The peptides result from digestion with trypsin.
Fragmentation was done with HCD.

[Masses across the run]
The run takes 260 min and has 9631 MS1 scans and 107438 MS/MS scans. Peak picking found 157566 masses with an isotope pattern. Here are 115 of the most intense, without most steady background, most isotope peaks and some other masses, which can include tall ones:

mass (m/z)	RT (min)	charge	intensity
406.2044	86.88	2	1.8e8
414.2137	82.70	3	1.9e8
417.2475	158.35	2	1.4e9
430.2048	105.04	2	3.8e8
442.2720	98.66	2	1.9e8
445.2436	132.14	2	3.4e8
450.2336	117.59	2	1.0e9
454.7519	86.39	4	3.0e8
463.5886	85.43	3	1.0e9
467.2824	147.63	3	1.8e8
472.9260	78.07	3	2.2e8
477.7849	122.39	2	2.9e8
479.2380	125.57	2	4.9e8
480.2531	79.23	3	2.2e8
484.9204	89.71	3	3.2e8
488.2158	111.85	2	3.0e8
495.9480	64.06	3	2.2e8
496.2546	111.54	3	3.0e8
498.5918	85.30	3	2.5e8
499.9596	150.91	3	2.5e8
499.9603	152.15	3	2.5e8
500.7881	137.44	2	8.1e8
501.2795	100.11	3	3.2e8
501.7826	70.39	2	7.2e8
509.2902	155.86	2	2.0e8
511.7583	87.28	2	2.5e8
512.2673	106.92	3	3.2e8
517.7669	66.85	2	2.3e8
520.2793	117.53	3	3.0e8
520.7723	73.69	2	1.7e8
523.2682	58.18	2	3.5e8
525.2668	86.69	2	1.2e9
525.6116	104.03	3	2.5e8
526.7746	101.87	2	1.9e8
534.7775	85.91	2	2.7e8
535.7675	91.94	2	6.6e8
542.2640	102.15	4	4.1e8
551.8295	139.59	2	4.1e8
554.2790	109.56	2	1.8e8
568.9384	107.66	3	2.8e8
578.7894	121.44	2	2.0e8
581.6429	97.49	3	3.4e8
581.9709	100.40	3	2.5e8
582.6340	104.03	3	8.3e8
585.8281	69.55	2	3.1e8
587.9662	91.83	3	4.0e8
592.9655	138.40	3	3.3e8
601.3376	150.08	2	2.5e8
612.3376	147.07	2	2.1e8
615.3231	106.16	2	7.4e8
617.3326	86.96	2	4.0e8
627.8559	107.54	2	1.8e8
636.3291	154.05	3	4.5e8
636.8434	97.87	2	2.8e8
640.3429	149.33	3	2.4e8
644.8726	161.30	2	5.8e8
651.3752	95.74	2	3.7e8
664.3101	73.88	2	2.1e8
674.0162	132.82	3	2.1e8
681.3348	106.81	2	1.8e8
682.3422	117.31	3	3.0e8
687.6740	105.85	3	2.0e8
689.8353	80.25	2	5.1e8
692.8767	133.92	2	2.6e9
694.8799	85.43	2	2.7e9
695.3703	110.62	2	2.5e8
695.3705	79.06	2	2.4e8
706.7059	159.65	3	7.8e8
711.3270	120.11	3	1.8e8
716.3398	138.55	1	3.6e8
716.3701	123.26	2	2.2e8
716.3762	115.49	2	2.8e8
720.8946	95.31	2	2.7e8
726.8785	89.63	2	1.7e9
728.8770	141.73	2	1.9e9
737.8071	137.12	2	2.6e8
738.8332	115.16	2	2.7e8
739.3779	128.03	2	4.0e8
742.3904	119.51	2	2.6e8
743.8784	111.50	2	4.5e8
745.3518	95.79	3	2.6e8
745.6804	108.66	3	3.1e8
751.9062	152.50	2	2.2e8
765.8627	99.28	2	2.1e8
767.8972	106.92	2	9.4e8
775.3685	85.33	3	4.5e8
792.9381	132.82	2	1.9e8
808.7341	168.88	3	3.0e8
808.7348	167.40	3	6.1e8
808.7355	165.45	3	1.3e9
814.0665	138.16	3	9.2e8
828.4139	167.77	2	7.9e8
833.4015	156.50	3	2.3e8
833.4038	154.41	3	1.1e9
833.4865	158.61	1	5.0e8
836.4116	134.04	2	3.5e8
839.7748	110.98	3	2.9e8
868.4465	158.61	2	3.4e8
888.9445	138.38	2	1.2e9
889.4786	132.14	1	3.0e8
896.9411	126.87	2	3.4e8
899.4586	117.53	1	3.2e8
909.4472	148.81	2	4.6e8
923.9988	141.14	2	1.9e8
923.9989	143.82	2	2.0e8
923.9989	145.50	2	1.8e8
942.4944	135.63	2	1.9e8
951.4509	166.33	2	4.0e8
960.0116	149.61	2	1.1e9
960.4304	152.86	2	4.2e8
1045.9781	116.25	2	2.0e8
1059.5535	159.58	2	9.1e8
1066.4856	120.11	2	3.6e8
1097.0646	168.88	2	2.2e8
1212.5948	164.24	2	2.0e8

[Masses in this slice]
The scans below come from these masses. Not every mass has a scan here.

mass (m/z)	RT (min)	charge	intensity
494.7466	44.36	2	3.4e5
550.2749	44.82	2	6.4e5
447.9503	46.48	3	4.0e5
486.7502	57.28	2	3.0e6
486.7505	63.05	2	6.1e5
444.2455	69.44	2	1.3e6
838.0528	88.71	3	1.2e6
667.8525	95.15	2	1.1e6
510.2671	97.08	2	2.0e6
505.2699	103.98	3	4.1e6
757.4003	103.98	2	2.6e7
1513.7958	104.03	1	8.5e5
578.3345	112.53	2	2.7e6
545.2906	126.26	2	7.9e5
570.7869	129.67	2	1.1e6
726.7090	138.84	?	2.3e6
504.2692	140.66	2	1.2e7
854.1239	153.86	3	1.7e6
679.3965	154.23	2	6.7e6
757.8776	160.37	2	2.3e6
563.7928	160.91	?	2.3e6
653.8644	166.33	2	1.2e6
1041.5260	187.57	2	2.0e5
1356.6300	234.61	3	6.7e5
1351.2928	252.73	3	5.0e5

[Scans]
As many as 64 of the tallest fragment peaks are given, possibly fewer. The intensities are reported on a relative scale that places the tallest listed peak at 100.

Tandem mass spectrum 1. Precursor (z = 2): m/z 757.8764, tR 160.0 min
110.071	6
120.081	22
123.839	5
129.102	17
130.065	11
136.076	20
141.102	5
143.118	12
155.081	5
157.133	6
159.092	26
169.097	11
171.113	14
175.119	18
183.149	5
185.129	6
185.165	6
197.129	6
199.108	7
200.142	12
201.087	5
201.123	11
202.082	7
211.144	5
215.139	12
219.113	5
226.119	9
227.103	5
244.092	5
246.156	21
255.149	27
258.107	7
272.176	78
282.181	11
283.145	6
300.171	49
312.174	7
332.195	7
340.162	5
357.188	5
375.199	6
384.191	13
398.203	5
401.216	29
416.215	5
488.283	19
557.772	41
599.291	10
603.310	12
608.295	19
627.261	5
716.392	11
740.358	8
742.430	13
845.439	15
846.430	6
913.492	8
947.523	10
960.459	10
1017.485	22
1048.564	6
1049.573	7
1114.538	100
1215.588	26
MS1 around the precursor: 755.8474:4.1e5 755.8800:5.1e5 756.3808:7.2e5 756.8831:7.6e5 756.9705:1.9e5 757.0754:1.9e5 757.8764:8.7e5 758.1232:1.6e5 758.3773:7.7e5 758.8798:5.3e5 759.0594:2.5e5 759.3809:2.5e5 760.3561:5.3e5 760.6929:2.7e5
Fragment matches: 175.119 y1+ +R, 246.156 y2+ +A, 375.199 y3+ +E, 488.283 y4+ +L, 603.310 y5+ +D, 716.392 y6+ +L, 845.439 y7+ +E, 960.459 y8+ +D, 1017.485 y9+ +G, 1114.538 y10+ +P, 557.772 y10++, 1215.588 y11+ +T, 608.295 y11++, 300.171 b2+ +WL, 401.216 b3+ +T, 357.188 y3-H2O+, 599.291 y11-H2O++, 272.176 a2+, 155.081 internal-PG, 171.113 internal-TP-CO, 197.129 internal-LT-H2O, 199.108 internal-TP, 201.087 internal-EA, 215.139 internal-LT, 627.261 internal-PGDELD, 159.092 imm W
Proposed sequence: WLTPGDELDLEAR
Assignment confidence: 99%

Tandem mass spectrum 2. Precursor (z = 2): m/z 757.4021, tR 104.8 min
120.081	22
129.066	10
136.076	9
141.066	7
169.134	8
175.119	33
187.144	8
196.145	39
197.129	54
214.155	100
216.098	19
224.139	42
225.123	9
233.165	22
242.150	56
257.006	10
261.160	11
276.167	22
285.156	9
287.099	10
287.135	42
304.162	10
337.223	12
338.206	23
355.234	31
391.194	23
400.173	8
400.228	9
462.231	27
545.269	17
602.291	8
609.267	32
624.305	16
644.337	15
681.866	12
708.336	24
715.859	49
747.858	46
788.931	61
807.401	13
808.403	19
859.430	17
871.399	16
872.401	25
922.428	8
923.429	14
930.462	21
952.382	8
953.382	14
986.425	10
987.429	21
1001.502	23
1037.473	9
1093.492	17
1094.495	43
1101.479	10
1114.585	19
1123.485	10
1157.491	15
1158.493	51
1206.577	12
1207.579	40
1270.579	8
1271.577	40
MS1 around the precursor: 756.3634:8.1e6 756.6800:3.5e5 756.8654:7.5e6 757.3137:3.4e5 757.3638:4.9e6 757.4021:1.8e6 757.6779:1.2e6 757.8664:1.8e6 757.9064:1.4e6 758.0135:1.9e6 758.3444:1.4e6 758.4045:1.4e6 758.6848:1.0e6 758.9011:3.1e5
Fragment matches: 175.119 y1+ +R, 276.167 y2+ +T, 391.194 y3+ +D, 602.291 y5+ +NP, 859.430 y8+ +TGV, 930.462 y9+ +A, 1001.502 y10+ +A, 1114.585 y11+ +L, 216.098 b2+ +SQ, 287.135 b3+ +A
Proposed sequence: SQAILAATGVNPDTR
Assignment confidence: 99%
Probably co-isolated: QLLGNDYVM(ox)ASER [z=2] - 242.150 b2+, 304.162 y2+, 355.234 b3+, 462.231 y4+, 609.267 y5+, 708.336 y6+, 871.399 y7+, 986.425 y8+, 1157.491 y10+, 1270.579 y11+

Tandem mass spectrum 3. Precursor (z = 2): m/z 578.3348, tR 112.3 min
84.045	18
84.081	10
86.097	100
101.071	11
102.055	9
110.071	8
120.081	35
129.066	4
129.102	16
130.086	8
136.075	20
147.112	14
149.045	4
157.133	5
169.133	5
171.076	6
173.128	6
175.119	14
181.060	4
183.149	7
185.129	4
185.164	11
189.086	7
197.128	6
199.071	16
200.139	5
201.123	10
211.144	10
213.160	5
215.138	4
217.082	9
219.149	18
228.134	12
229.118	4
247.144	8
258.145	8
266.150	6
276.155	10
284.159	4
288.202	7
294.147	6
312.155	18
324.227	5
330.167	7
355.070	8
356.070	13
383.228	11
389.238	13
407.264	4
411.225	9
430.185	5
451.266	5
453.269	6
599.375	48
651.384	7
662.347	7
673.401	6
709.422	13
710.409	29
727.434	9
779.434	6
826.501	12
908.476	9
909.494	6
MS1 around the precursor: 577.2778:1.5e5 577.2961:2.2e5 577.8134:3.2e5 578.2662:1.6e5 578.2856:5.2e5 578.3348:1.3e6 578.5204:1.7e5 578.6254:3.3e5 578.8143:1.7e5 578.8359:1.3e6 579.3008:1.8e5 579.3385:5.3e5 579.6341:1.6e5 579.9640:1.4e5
Fragment matches: 147.112 y1+ +K, 276.155 y2+ +E, 389.238 y3+ +I, 599.375 y5+ +PI, 727.434 y6+ +Q, 826.501 y7+ +V, 217.082 b2+ +ES, 330.167 b3+ +L, 129.102 y1-H2O+, 130.086 y1-NH3+, 258.145 y2-H2O+, 709.422 y6-H2O+, 710.409 y6-NH3+, 199.071 b2-H2O+, 312.155 b3-H2O+, 411.225 b4-H2O+, 102.055 a1+, 189.086 a2+, 173.128 internal-SL-CO, 183.149 internal-PI-CO, 185.164 internal-LV-CO, 200.139 internal-VQ-CO, 201.123 internal-SL, 211.144 internal-PI, 213.160 internal-LV, 228.134 internal-VQ, 324.227 internal-PII, 453.269 internal-PIIE, 84.045 imm E-H2O, 84.081 imm K-NH3, 86.097 imm L/I, 101.071 imm Q
Proposed sequence: ESLVQPIIEK
Assignment confidence: 99%

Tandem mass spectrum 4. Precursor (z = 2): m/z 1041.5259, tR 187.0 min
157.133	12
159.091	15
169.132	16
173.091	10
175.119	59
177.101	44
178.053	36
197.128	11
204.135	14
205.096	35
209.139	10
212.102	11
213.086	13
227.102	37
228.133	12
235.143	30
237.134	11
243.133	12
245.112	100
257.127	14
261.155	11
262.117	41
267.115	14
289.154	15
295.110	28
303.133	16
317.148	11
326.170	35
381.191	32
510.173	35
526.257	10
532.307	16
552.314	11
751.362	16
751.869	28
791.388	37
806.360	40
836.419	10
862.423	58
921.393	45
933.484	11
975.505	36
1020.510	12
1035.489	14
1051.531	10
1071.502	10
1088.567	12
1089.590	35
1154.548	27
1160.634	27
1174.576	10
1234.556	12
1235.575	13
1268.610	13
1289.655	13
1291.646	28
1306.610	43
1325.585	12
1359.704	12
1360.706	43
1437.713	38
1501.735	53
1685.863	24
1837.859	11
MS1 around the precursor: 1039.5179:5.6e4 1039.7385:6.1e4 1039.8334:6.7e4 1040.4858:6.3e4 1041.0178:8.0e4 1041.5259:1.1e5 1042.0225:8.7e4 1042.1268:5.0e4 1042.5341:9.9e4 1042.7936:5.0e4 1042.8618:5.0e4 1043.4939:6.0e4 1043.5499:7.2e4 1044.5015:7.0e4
Fragment matches: 204.135 y2+ +GK, 261.155 y3+ +G, 532.307 y6+ +TGL, 791.388 y9+ +SGD, 862.423 y10+ +A, 975.505 y11+ +L, 1359.704 y15+, 295.110 b2+ +YM, 921.393 b8+, 1289.655 b12+, 267.115 a2+, 1360.706 y15+ isotope
Proposed sequence: YMTPEVAEALLASGDTGLGGK selected as M+2
Assignment confidence: 90%

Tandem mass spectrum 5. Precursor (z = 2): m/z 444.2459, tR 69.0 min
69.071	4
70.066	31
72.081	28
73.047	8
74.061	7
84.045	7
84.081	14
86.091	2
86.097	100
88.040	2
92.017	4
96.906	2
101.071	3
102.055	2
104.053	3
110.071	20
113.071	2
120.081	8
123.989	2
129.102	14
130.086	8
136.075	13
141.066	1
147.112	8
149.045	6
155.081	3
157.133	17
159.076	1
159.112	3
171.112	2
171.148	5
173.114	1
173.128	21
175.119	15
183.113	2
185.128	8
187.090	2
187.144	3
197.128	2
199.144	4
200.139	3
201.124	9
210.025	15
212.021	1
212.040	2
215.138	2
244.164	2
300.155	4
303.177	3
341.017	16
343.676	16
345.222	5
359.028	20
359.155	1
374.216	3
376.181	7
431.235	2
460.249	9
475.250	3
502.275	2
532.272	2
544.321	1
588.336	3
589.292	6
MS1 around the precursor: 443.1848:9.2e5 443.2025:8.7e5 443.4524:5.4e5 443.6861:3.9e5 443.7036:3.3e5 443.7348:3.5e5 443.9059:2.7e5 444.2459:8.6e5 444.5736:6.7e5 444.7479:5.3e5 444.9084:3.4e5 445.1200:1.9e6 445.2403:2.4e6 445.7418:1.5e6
Fragment matches: 147.112 y1+ +K, 376.181 y3+ +ND, 475.250 y4+ +V, 588.336 y5+ +L, 185.128 b2+ +IA, 300.155 b3+ +D, 129.102 y1-H2O+, 130.086 y1-NH3+, 359.155 y3-NH3+, 157.133 a2+, 72.081 imm V, 84.081 imm K-NH3, 86.097 imm L/I, 88.040 imm D
Proposed sequence: IADLVNDK
Assignment confidence: 99%

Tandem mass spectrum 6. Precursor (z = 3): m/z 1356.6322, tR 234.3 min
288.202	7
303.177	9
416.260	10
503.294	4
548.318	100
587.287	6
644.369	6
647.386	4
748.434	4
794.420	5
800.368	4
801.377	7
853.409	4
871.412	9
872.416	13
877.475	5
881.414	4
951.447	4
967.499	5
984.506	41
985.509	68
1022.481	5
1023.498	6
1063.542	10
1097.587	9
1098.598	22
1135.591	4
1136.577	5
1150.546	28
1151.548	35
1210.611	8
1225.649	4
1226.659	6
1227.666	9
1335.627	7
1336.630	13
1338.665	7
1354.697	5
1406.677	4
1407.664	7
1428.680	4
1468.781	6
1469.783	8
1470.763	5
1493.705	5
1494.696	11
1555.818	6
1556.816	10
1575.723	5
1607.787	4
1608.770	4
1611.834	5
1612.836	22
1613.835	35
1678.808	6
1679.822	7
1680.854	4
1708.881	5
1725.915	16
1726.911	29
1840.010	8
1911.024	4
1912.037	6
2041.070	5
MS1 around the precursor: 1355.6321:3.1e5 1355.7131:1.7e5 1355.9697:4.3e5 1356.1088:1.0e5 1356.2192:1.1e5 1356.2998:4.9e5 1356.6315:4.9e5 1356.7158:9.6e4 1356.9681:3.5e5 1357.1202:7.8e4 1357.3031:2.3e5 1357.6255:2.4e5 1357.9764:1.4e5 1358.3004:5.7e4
Fragment matches: 288.202 y2+ +LR, 548.318 y4+ +PY, 647.386 y5+ +V, 748.434 y6+ +T, 877.475 y7+ +E, 1063.542 y9+ +GE, 1210.611 y10+ +F, 1575.723 y13+ +SDY
Proposed sequence: YFSIM(ox)SEGGQGALIDALVDSQEYSDYFGEETVPYLR selected as M+2
Assignment confidence: 60%

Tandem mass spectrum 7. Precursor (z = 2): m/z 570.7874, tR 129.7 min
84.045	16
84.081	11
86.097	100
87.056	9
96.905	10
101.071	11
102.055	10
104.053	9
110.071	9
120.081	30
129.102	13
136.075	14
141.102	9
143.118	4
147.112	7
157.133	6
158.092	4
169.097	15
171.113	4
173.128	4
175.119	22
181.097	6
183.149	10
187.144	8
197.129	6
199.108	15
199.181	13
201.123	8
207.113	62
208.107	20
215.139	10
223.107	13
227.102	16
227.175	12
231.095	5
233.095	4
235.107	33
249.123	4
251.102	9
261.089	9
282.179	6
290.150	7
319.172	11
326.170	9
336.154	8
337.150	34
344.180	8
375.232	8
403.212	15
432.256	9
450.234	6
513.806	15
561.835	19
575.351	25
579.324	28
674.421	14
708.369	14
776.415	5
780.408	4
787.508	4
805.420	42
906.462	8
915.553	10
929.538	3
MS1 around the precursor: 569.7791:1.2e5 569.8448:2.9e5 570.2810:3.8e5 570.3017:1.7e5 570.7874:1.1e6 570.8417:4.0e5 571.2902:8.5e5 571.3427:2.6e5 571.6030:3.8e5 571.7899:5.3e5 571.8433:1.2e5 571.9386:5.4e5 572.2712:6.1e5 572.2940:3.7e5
Fragment matches: 175.119 y1+ +R, 319.172 y3+ +SG, 432.256 y4+ +L, 579.324 y5+ +F, 708.369 y6+ +E, 805.420 y7+ +P, 403.212 y7++, 906.462 y8+ +T, 235.107 b2+ +SF, 336.154 b3+ +T, 158.092 y1-NH3+, 207.113 a2+, 171.113 internal-TP-CO, 173.128 internal-LS-CO, 181.097 internal-TP-H2O, 199.108 internal-TP, 201.123 internal-LS, 227.102 internal-PE, 249.123 internal-FT, 84.045 imm E-H2O, 86.097 imm L/I, 102.055 imm E, 120.081 imm F
Proposed sequence: SFTPEFLSGR
Assignment confidence: 99%

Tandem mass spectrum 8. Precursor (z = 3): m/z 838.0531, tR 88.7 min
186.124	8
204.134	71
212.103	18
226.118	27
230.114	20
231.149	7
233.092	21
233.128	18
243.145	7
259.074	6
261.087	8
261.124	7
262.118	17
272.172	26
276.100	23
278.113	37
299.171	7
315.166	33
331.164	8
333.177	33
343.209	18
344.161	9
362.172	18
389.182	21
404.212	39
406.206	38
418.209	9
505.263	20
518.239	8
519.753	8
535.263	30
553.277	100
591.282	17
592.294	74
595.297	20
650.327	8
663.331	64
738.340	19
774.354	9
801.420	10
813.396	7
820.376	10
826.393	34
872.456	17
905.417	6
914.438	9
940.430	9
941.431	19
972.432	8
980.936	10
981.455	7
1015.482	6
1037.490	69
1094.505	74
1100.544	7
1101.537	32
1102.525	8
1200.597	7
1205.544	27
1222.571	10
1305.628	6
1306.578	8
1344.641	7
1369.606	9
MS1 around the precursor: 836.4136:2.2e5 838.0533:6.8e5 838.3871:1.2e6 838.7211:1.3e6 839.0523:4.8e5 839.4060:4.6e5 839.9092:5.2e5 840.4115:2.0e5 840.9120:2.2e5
Fragment matches: 204.134 y2+ +GK, 333.177 y3+ +E, 404.212 y4+ +A, 505.263 y5+ +T, 592.294 y6+ +S, 663.331 y7+ +A, 826.393 y8+ +Y, 940.430 y9+ +N, 1037.490 y10+ +P, 1094.505 y11+ +G, 1222.571 y12+ +Q, 1369.606 y13+ +M(ox), 278.113 b2+ +YN, 406.206 b3+ +K, 553.277 b4+ +F, 650.327 b5+ +P, 813.396 b6+ +Y, 914.438 b7+ +T, 1015.482 b8+ +T, 738.340 b12++, 186.124 y2-H2O+, 315.166 y3-H2O+, 1205.544 y12-NH3+, 261.087 b2-NH3+, 389.182 b3-NH3+, 535.263 b4-H2O+, 212.103 internal-PN, 230.114 internal-TQ, 233.128 internal-PY-CO, 243.145 internal-NK, 261.124 internal-PY, 276.100 internal-QM(ox), 331.164 internal-TTQ, 344.161 internal-PYT-H2O, 362.172 internal-PYT
Proposed sequence: YNKFPYTTQM(ox)QGPNYASTAEGK
Assignment confidence: 99%

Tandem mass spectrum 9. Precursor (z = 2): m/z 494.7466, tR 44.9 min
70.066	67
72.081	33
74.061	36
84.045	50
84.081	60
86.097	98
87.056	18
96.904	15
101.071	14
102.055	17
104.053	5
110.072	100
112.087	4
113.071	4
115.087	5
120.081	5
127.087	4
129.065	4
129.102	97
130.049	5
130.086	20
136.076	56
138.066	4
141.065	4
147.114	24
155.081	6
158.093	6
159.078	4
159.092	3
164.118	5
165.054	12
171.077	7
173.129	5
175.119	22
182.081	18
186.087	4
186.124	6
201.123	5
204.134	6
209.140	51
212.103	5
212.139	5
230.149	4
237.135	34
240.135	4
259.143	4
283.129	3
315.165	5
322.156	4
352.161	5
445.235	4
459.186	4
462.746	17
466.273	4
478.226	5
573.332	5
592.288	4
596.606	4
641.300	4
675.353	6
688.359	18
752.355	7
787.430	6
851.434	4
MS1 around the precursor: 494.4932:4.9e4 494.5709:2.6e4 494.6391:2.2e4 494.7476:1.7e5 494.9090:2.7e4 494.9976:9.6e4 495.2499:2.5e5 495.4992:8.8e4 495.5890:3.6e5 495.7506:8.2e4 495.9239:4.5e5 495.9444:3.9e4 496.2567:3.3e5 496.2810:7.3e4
Fragment matches: 175.119 y1+ +R, 752.355 y6+, 851.434 y7+ +V, 237.135 b2+ +HV, 352.161 b3+ +D, 158.093 y1-NH3+, 259.143 y2-NH3+, 573.332 y5-CH4SO+, 688.359 y6-CH4SO+, 787.430 y7-CH4SO+, 209.140 a2+, 462.746 precursor-CH4SO++, 72.081 imm V, 74.061 imm T, 86.097 imm L/I, 104.053 imm M, 110.072 imm H, 112.087 imm R-NH3
Proposed sequence: HVDM(ox)TLTR
Assignment confidence: 95%

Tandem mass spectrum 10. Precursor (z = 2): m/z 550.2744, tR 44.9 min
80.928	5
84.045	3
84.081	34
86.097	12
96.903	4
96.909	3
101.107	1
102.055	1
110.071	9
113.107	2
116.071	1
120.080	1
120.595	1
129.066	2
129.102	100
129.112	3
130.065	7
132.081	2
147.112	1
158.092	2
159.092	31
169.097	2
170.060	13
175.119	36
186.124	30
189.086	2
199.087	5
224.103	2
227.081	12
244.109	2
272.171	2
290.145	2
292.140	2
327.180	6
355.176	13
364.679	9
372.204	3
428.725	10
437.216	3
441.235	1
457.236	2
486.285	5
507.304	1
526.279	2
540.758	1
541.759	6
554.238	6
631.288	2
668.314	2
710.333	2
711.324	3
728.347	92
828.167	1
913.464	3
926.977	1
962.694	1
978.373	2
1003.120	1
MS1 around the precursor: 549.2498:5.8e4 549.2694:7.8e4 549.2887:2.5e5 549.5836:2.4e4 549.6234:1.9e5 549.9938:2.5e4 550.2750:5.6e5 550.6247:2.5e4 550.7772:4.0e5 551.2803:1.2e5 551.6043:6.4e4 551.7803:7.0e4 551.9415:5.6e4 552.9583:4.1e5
Fragment matches: 175.119 y1+ +R, 290.145 y2+ +D, 437.216 y3+ +F, 631.288 y5+ +GH, 728.347 y6+ +P, 364.679 y6++, 428.725 y7++ +K, 913.464 y8+ +G, 457.236 y8++, 244.109 b2+ +WG, 372.204 b3+ +K, 526.279 b5+ +PG, 158.092 y1-NH3+, 710.333 y6-H2O+, 711.324 y6-NH3+, 355.176 b3-NH3+, 541.759 precursor-NH3++, 186.124 internal-GK, 292.140 internal-PGH, 554.238 internal-PGHFD, 84.081 imm K-NH3, 101.107 imm K, 110.071 imm H, 120.080 imm F, 129.112 imm R, 159.092 imm W
Proposed sequence: WGKPGHFDR
Assignment confidence: 99%

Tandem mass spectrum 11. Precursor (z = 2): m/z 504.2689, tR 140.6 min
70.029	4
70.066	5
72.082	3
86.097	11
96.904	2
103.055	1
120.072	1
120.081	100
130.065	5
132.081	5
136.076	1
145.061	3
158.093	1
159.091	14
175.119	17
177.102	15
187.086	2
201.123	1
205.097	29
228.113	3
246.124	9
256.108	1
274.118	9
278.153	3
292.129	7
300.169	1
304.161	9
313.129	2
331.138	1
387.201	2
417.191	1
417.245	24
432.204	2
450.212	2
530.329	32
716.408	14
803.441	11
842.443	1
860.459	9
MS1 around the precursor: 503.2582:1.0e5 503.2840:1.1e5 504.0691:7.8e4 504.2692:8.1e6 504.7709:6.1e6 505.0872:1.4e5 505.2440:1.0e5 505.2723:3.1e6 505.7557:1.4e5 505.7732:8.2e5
Fragment matches: 175.119 y1+ +R, 304.161 y2+ +E, 417.245 y3+ +L, 530.329 y4+ +L, 716.408 y5+ +W, 803.441 y6+ +S, 860.459 y7+ +G, 205.097 b2+ +FG, 292.129 b3+ +S, 158.093 y1-NH3+, 842.443 y7-H2O+, 187.086 b2-H2O+, 274.118 b3-H2O+, 177.102 a2+, 145.061 internal-GS, 300.169 internal-WL, 313.129 internal-GSW-H2O, 331.138 internal-GSW, 387.201 internal-SWL, 86.097 imm L/I, 120.081 imm F, 159.091 imm W
Proposed sequence: FGSWLLER
Assignment confidence: 99%

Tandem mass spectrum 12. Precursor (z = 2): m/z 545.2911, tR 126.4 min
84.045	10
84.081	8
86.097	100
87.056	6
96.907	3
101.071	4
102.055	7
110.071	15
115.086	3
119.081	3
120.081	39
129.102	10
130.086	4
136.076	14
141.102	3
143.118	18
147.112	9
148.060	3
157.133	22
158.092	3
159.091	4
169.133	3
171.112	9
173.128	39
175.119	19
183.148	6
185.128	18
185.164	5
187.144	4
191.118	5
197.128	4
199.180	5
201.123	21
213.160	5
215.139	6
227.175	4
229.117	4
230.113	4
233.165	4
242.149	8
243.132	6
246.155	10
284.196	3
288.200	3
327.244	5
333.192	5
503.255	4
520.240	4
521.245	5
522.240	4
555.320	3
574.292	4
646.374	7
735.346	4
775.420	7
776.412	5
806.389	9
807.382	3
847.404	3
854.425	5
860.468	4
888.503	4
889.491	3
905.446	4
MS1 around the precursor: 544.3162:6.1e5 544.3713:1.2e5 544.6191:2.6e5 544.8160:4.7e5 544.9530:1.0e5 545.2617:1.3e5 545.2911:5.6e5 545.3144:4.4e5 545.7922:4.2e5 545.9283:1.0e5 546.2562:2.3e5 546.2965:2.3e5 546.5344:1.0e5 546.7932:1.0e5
Fragment matches: 147.112 y1+ +K, 333.192 y2+ +W, 735.346 y5+ +C(cam)EL, 806.389 y6+ +A, 905.446 y7+ +V, 185.128 b2+ +LA, 284.196 b3+ +V, 129.102 y1-H2O+, 130.086 y1-NH3+, 157.133 a2+, 242.149 internal-AVA, 84.045 imm E-H2O, 84.081 imm K-NH3, 86.097 imm L/I, 102.055 imm E, 159.091 imm W
Proposed sequence: LAVAC(cam)ELWK
Assignment confidence: 70%

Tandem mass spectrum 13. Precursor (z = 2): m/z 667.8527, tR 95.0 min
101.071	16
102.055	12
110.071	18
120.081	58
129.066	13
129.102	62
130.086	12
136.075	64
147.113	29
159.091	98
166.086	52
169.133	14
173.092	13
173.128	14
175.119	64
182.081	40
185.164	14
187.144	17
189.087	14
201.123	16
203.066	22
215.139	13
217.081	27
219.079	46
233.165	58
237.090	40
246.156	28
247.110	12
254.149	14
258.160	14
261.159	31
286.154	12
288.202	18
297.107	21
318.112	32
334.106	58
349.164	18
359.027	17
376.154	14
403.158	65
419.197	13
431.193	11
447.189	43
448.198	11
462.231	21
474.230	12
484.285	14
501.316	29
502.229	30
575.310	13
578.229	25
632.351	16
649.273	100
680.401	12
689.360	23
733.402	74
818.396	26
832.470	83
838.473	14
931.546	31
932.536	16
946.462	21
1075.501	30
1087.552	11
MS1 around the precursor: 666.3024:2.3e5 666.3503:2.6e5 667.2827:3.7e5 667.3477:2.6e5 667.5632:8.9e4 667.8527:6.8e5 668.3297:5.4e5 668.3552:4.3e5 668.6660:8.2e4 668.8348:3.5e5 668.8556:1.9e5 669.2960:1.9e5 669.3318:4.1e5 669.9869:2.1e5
Fragment matches: 182.081 y1+ +Y, 297.107 y2+ +D, 484.285 b4+, 680.401 b6+ +PV, 838.473 b8+ +GT, 1075.501 y10-H2O+, 101.071 imm Q, 136.075 imm Y
Proposed sequence: IKQNPVGTISDY
Assignment confidence: 85%

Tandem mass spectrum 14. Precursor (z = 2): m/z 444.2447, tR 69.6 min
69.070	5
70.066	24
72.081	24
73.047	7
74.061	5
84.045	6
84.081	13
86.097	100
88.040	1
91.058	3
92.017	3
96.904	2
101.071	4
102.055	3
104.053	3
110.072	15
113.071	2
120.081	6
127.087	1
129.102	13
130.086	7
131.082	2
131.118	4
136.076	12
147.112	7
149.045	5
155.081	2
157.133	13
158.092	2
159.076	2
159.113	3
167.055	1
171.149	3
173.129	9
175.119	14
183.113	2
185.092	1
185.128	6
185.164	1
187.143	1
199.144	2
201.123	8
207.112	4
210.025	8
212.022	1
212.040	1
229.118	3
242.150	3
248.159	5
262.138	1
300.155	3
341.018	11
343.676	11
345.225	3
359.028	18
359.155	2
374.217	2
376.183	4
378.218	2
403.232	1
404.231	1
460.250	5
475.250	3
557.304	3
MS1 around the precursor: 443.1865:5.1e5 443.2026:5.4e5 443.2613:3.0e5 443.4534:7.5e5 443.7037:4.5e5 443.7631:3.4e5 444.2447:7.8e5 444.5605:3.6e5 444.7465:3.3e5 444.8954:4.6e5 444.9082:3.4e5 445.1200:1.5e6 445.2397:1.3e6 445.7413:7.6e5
Same precursor as scan 5. Recurring here: that scan's b2+, b3+, y1+, y3+ and y4+.
Fragment matches: 147.112 y1+ +K, 262.138 y2+ +D, 376.183 y3+ +N, 475.250 y4+ +V, 185.128 b2+ +IA, 300.155 b3+ +D, 129.102 y1-H2O+, 130.086 y1-NH3+, 359.155 y3-NH3+, 157.133 a2+, 201.123 internal-DL-CO, 229.118 internal-DL, 72.081 imm V, 84.081 imm K-NH3, 86.097 imm L/I, 88.040 imm D
Proposed sequence: IADLVNDK
Assignment confidence: 99%

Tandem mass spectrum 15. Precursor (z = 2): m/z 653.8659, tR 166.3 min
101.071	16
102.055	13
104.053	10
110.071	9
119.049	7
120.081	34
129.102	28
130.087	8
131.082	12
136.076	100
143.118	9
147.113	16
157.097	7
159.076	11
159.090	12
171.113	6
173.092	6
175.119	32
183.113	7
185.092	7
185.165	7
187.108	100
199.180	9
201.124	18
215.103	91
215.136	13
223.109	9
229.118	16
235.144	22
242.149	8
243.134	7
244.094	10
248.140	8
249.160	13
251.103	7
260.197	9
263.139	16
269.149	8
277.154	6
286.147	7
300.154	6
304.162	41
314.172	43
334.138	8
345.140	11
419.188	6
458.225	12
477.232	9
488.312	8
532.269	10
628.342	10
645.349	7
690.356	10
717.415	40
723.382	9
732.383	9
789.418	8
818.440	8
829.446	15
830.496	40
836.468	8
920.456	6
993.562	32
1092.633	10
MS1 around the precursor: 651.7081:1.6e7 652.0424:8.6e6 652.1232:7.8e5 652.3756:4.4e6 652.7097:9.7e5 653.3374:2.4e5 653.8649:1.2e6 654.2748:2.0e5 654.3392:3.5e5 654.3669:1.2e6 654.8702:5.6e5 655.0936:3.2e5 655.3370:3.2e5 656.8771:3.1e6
Fragment matches: 147.113 y1+ +K, 260.197 y2+ +L, 488.312 y4+ +DI, 717.415 y6+ +TQ, 1092.633 y9+ +IYV, 215.103 b2+ +DV, 129.102 y1-H2O+, 130.087 y1-NH3+, 187.108 a2+, 645.349 precursor-NH3++, 345.140 internal-TQD, 458.225 internal-TQDI, 101.071 imm Q, 136.076 imm Y
Proposed sequence: DVIYVTQDILK
Assignment confidence: 99%

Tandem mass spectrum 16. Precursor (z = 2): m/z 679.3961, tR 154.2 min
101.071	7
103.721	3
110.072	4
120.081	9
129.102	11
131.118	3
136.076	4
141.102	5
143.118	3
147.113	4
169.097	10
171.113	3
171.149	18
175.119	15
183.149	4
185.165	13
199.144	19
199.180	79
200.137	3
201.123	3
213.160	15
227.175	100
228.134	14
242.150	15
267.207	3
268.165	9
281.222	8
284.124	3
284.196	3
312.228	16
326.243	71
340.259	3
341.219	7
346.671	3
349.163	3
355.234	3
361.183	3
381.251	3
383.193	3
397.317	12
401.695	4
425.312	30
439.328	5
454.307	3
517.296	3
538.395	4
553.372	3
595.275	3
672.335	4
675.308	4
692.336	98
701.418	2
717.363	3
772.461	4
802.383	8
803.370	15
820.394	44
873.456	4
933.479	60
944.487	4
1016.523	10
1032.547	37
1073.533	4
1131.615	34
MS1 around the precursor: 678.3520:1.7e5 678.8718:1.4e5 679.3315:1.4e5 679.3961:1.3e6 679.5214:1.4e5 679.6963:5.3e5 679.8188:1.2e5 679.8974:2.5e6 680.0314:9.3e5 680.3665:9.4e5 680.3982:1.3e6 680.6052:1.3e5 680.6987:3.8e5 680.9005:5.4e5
Fragment matches: 175.119 y1+ +R, 361.183 y3+ +GE, 692.336 y6+ +PSF, 346.671 y6++, 820.394 y7+ +Q, 933.479 y8+ +I, 1032.547 y9+ +V, 1131.615 y10+ +V, 227.175 b2+ +LI, 326.243 b3+ +V, 425.312 b4+ +V, 538.395 b5+ +I, 675.308 y6-NH3+, 802.383 y7-H2O+, 803.370 y7-NH3+, 401.695 y7-H2O++, 199.180 a2+, 397.317 a4+, 171.149 internal-VV-CO, 185.165 internal-IV-CO, 199.144 internal-VV, 213.160 internal-IV, 242.150 internal-IQ, 312.228 internal-IVV, 341.219 internal-VIQ, 101.071 imm Q, 120.081 imm F
Proposed sequence: LIVVIQPSFGER
Assignment confidence: 99%

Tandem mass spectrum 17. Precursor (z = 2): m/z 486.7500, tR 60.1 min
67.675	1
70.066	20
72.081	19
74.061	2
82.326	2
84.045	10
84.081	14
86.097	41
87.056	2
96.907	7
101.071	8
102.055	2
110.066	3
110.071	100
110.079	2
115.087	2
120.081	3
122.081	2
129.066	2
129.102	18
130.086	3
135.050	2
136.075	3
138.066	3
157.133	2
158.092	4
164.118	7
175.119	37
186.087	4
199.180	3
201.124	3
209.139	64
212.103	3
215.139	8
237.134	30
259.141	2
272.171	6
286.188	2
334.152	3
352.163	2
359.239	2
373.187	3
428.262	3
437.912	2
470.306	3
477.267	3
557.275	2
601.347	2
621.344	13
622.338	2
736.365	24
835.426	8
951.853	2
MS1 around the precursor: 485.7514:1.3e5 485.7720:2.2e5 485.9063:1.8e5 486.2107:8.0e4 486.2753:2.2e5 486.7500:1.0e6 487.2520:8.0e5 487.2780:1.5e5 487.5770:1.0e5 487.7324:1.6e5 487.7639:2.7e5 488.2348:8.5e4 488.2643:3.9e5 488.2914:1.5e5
Against scan 9, the neutral mass is about 15.99 Da lighter. Recurring here: scan 9's b2+, b3+ and y1+. Shifted by that mass: that scan's y6+ to 736.365, y7+ to 835.426.
Fragment matches: 175.119 y1+ +R, 621.344 y5+, 736.365 y6+ +D, 835.426 y7+ +V, 237.134 b2+ +HV, 352.163 b3+ +D, 158.092 y1-NH3+, 259.141 y2-NH3+, 334.152 b3-H2O+, 209.139 a2+, 215.139 internal-TL, 72.081 imm V, 74.061 imm T, 86.097 imm L/I, 110.071 imm H
Proposed sequence: HVDMTLTR
Assignment confidence: 99%

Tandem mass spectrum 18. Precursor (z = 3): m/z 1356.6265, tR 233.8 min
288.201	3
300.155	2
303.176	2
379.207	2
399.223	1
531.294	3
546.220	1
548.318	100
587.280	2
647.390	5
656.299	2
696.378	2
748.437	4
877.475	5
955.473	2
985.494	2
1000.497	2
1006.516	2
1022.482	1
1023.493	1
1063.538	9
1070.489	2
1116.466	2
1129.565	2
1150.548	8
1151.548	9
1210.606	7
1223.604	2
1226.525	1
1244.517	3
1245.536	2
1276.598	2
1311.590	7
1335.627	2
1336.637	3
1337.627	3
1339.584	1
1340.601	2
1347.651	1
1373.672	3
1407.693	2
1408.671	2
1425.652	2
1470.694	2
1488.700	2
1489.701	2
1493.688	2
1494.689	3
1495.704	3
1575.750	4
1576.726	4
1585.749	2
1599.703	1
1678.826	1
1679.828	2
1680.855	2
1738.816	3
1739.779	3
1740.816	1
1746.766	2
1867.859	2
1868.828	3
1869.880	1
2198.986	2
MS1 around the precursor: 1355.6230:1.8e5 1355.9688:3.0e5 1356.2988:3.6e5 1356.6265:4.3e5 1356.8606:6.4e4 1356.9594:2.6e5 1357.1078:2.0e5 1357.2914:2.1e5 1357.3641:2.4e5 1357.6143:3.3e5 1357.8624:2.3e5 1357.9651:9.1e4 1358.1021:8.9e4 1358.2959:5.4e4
Fragment matches: 288.201 y2+ +LR, 548.318 y4+ +PY, 647.390 y5+ +V, 748.437 y6+ +T, 877.475 y7+ +E, 1006.516 y8+ +E, 1063.538 y9+ +G, 1210.606 y10+ +F, 1373.672 y11+ +Y, 1488.700 y12+ +D, 1575.750 y13+ +S, 1738.816 y14+ +Y, 1867.859 y15+ +E, 1116.466 b10+, 1244.517 b12+ +GA, 1470.694 b14+ +LI, 1585.749 b15+ +D, 2198.986 b21+, 531.294 y4-NH3+, 1869.880 y34-NH3++, 1226.525 b12-H2O+, 1339.584 b13-H2O+, 1340.601 b13-NH3+, 300.155 internal-IDA, 399.223 internal-DALV, 1489.701 y12+ isotope
Proposed sequence: YFSIM(ox)SEGGQGALIDALVDSQEYSDYFGEETVPYLR selected as M+2
Assignment confidence: 90%

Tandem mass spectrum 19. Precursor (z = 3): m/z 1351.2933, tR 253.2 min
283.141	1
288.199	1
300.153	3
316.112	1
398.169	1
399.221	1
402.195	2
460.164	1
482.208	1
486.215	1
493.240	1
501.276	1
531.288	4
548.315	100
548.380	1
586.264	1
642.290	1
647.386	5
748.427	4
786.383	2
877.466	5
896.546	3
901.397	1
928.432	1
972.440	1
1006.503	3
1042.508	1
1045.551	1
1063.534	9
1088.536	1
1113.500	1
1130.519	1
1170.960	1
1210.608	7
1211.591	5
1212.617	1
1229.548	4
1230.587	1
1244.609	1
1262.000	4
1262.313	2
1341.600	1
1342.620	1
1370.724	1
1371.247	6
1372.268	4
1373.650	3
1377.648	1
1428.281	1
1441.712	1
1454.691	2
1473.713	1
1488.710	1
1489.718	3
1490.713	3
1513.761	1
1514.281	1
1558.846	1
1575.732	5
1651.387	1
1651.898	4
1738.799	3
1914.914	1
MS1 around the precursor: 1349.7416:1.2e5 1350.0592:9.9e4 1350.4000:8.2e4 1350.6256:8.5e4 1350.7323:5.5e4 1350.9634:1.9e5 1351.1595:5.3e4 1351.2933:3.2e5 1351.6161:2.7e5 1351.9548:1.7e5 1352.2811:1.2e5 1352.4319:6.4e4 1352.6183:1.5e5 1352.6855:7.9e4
Fragment matches: 288.199 y2+ +LR, 548.315 y4+ +PY, 647.386 y5+ +V, 748.427 y6+ +T, 877.466 y7+ +E, 1006.503 y8+ +E, 1063.534 y9+ +G, 1210.608 y10+ +F, 1373.650 y11+ +Y, 1488.710 y12+ +D, 1575.732 y13+ +S, 1738.799 y14+ +Y, 398.169 b3+ +YFS, 642.290 b5+ +IM, 1341.600 b13+, 1454.691 b14+ +I, 531.288 y4-NH3+, 1045.551 y9-H2O+, 493.240 b4-H2O+, 283.141 a2+, 300.153 internal-IDA, 316.112 internal-GEE, 399.221 internal-DALV, 460.164 internal-DSQE, 1489.718 y12+ isotope, 1490.713 y12+ 2nd isotope
Proposed sequence: YFSIMSEGGQGALIDALVDSQEYSDYFGEETVPYLR selected as M+2
Assignment confidence: 85%

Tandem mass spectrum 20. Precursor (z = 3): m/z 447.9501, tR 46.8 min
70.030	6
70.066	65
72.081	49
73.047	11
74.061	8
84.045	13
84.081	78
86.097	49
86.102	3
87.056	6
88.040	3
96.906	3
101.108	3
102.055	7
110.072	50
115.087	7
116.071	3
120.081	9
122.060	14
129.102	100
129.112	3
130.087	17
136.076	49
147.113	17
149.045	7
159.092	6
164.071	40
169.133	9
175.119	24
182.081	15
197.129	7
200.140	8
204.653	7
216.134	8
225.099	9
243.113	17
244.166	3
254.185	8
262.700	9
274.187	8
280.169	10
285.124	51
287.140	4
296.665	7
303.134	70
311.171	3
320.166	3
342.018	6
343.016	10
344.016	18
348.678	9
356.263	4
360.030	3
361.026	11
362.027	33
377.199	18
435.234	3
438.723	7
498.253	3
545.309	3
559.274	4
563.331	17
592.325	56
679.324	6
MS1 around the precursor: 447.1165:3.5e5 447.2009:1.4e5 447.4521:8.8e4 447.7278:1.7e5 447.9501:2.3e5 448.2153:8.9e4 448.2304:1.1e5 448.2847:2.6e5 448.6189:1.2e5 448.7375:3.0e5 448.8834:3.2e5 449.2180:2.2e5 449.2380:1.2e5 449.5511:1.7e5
Fragment matches: 147.113 y1+ +K, 74.061 y1++, 244.166 y2+ +P, 563.331 y4+ +YR, 129.102 b2++ +KK, 356.263 b3+ +V, 130.087 y1-NH3+, 101.108 a1+, 311.171 internal-PVN, 70.066 imm P, 72.081 imm V, 84.081 imm K-NH3, 86.097 imm L/I, 87.056 imm N, 129.112 imm R, 136.076 imm Y
Proposed sequence: KKVPVNIYRPK
Assignment confidence: 95%

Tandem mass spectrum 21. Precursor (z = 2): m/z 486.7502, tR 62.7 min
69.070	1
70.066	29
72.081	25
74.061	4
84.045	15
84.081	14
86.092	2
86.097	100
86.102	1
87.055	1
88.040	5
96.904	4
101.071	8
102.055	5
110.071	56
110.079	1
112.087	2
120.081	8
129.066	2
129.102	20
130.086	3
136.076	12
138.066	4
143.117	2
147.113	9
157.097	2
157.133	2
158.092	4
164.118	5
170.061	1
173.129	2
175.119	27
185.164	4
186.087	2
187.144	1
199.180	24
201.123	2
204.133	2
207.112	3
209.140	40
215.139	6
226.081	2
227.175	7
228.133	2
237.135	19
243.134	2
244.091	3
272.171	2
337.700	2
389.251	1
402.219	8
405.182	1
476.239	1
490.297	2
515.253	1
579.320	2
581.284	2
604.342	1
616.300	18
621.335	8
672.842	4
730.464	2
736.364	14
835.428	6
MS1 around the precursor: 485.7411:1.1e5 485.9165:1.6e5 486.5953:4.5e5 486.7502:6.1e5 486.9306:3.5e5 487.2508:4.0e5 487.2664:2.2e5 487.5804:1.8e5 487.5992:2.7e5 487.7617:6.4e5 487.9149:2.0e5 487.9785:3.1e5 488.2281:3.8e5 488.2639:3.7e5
The same precursor as scan 17, but 3 min later. The peaks in common include that scan's b2+, y1+, y5+, y6+ and y7+.
Fragment matches: 175.119 y1+ +R, 389.251 y3+ +LT, 490.297 y4+ +T, 621.335 y5+ +M, 736.364 y6+ +D, 835.428 y7+ +V, 237.135 b2+ +HV, 158.092 y1-NH3+, 209.140 a2+, 187.144 internal-TL-CO, 215.139 internal-TL, 72.081 imm V, 74.061 imm T, 86.097 imm L/I, 88.040 imm D, 110.071 imm H, 112.087 imm R-NH3
Proposed sequence: HVDMTLTR
Assignment confidence: 99%

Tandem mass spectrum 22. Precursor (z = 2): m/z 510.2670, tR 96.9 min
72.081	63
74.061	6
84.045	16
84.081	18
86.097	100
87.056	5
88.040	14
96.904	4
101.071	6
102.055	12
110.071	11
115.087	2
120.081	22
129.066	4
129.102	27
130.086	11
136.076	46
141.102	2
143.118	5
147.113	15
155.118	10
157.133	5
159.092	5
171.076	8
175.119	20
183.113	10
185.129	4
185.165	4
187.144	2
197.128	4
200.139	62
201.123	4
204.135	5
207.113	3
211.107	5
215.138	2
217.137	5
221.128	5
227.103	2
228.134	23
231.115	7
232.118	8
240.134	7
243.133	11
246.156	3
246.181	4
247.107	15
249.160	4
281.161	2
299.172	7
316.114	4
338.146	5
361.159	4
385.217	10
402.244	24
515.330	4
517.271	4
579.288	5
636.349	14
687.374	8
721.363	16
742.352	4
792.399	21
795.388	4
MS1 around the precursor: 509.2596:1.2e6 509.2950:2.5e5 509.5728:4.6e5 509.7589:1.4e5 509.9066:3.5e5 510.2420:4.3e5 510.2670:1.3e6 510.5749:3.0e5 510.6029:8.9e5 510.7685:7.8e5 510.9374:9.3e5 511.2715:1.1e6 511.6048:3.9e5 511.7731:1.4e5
Fragment matches: 175.119 y1+ +R, 246.156 y2+ +A, 402.244 y4+ +GV, 517.271 y5+ +D, 721.363 y7+ +GF, 792.399 y8+ +A, 228.134 b2+ +NL, 299.172 b3+ +A, 385.217 y4-NH3+, 211.107 b2-NH3+, 281.161 b3-H2O+, 87.056 a1+, 200.139 a2+, 101.071 internal-AG-CO, 129.066 internal-AG, 157.133 internal-LA-CO, 185.129 internal-LA, 72.081 imm V, 86.097 imm L/I, 88.040 imm D, 120.081 imm F
Proposed sequence: NLAGFDGVAR
Assignment confidence: 99%

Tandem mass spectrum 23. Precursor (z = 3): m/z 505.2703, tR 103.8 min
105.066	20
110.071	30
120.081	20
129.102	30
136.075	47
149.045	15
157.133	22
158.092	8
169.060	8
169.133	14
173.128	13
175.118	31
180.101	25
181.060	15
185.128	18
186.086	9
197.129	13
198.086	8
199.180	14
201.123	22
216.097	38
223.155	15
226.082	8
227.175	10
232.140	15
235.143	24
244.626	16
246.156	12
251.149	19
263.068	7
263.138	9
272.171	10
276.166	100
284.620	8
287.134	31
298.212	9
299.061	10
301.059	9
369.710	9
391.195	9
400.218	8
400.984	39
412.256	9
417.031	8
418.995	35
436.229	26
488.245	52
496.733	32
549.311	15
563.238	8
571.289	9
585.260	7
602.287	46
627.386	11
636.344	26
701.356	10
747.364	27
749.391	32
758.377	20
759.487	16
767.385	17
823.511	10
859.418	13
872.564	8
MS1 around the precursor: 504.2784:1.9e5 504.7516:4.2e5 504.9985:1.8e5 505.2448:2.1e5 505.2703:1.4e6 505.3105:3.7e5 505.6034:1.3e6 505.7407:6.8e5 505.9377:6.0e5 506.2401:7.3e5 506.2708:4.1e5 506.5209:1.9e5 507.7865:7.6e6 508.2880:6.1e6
Same neutral mass as scan 2, at another charge. The peaks in common include scan 2's b2+, b3+, y1+, y2+, y3+, y5+ and y8+.
Fragment matches: 175.118 y1+ +R, 276.166 y2+ +T, 391.195 y3+ +D, 488.245 y4+ +P, 244.626 y4++, 602.287 y5+ +N, 701.356 y6+ +V, 758.377 y7+ +G, 859.418 y8+ +T, 216.097 b2+ +SQ, 287.134 b3+ +A, 400.218 b4+ +I, 158.092 y1-NH3+, 585.260 y5-NH3+, 198.086 b2-H2O+, 298.212 internal-AIL
Proposed sequence: SQAILAATGVNPDTR
Assignment confidence: 99%

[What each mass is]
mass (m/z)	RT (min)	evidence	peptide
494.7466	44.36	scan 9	HVDM(ox)TLTR
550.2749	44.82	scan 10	WGKPGHFDR
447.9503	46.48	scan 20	KKVPVNIYRPK
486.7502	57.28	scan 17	HVDMTLTR
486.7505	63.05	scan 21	HVDMTLTR
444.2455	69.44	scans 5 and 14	IADLVNDK
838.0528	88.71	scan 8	YNKFPYTTQM(ox)QGPNYASTAEGK
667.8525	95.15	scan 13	IKQNPVGTISDY
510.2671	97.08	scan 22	NLAGFDGVAR
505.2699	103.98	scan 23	SQAILAATGVNPDTR
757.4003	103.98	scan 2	SQAILAATGVNPDTR
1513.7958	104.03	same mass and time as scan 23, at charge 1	SQAILAATGVNPDTR
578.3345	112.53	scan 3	ESLVQPIIEK
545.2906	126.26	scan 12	LAVAC(cam)ELWK (uncertain)
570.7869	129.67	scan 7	SFTPEFLSGR
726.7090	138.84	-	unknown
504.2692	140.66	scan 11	FGSWLLER
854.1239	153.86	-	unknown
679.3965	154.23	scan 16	LIVVIQPSFGER
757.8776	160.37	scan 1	WLTPGDELDLEAR
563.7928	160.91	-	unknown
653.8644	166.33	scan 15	DVIYVTQDILK
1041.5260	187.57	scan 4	YMTPEVAEALLASGDTGLGGK selected as M+2
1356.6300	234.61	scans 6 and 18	YFSIM(ox)SEGGQGALIDALVDSQEYSDYFGEETVPYLR selected as M+2
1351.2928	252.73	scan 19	YFSIMSEGGQGALIDALVDSQEYSDYFGEETVPYLR selected as M+2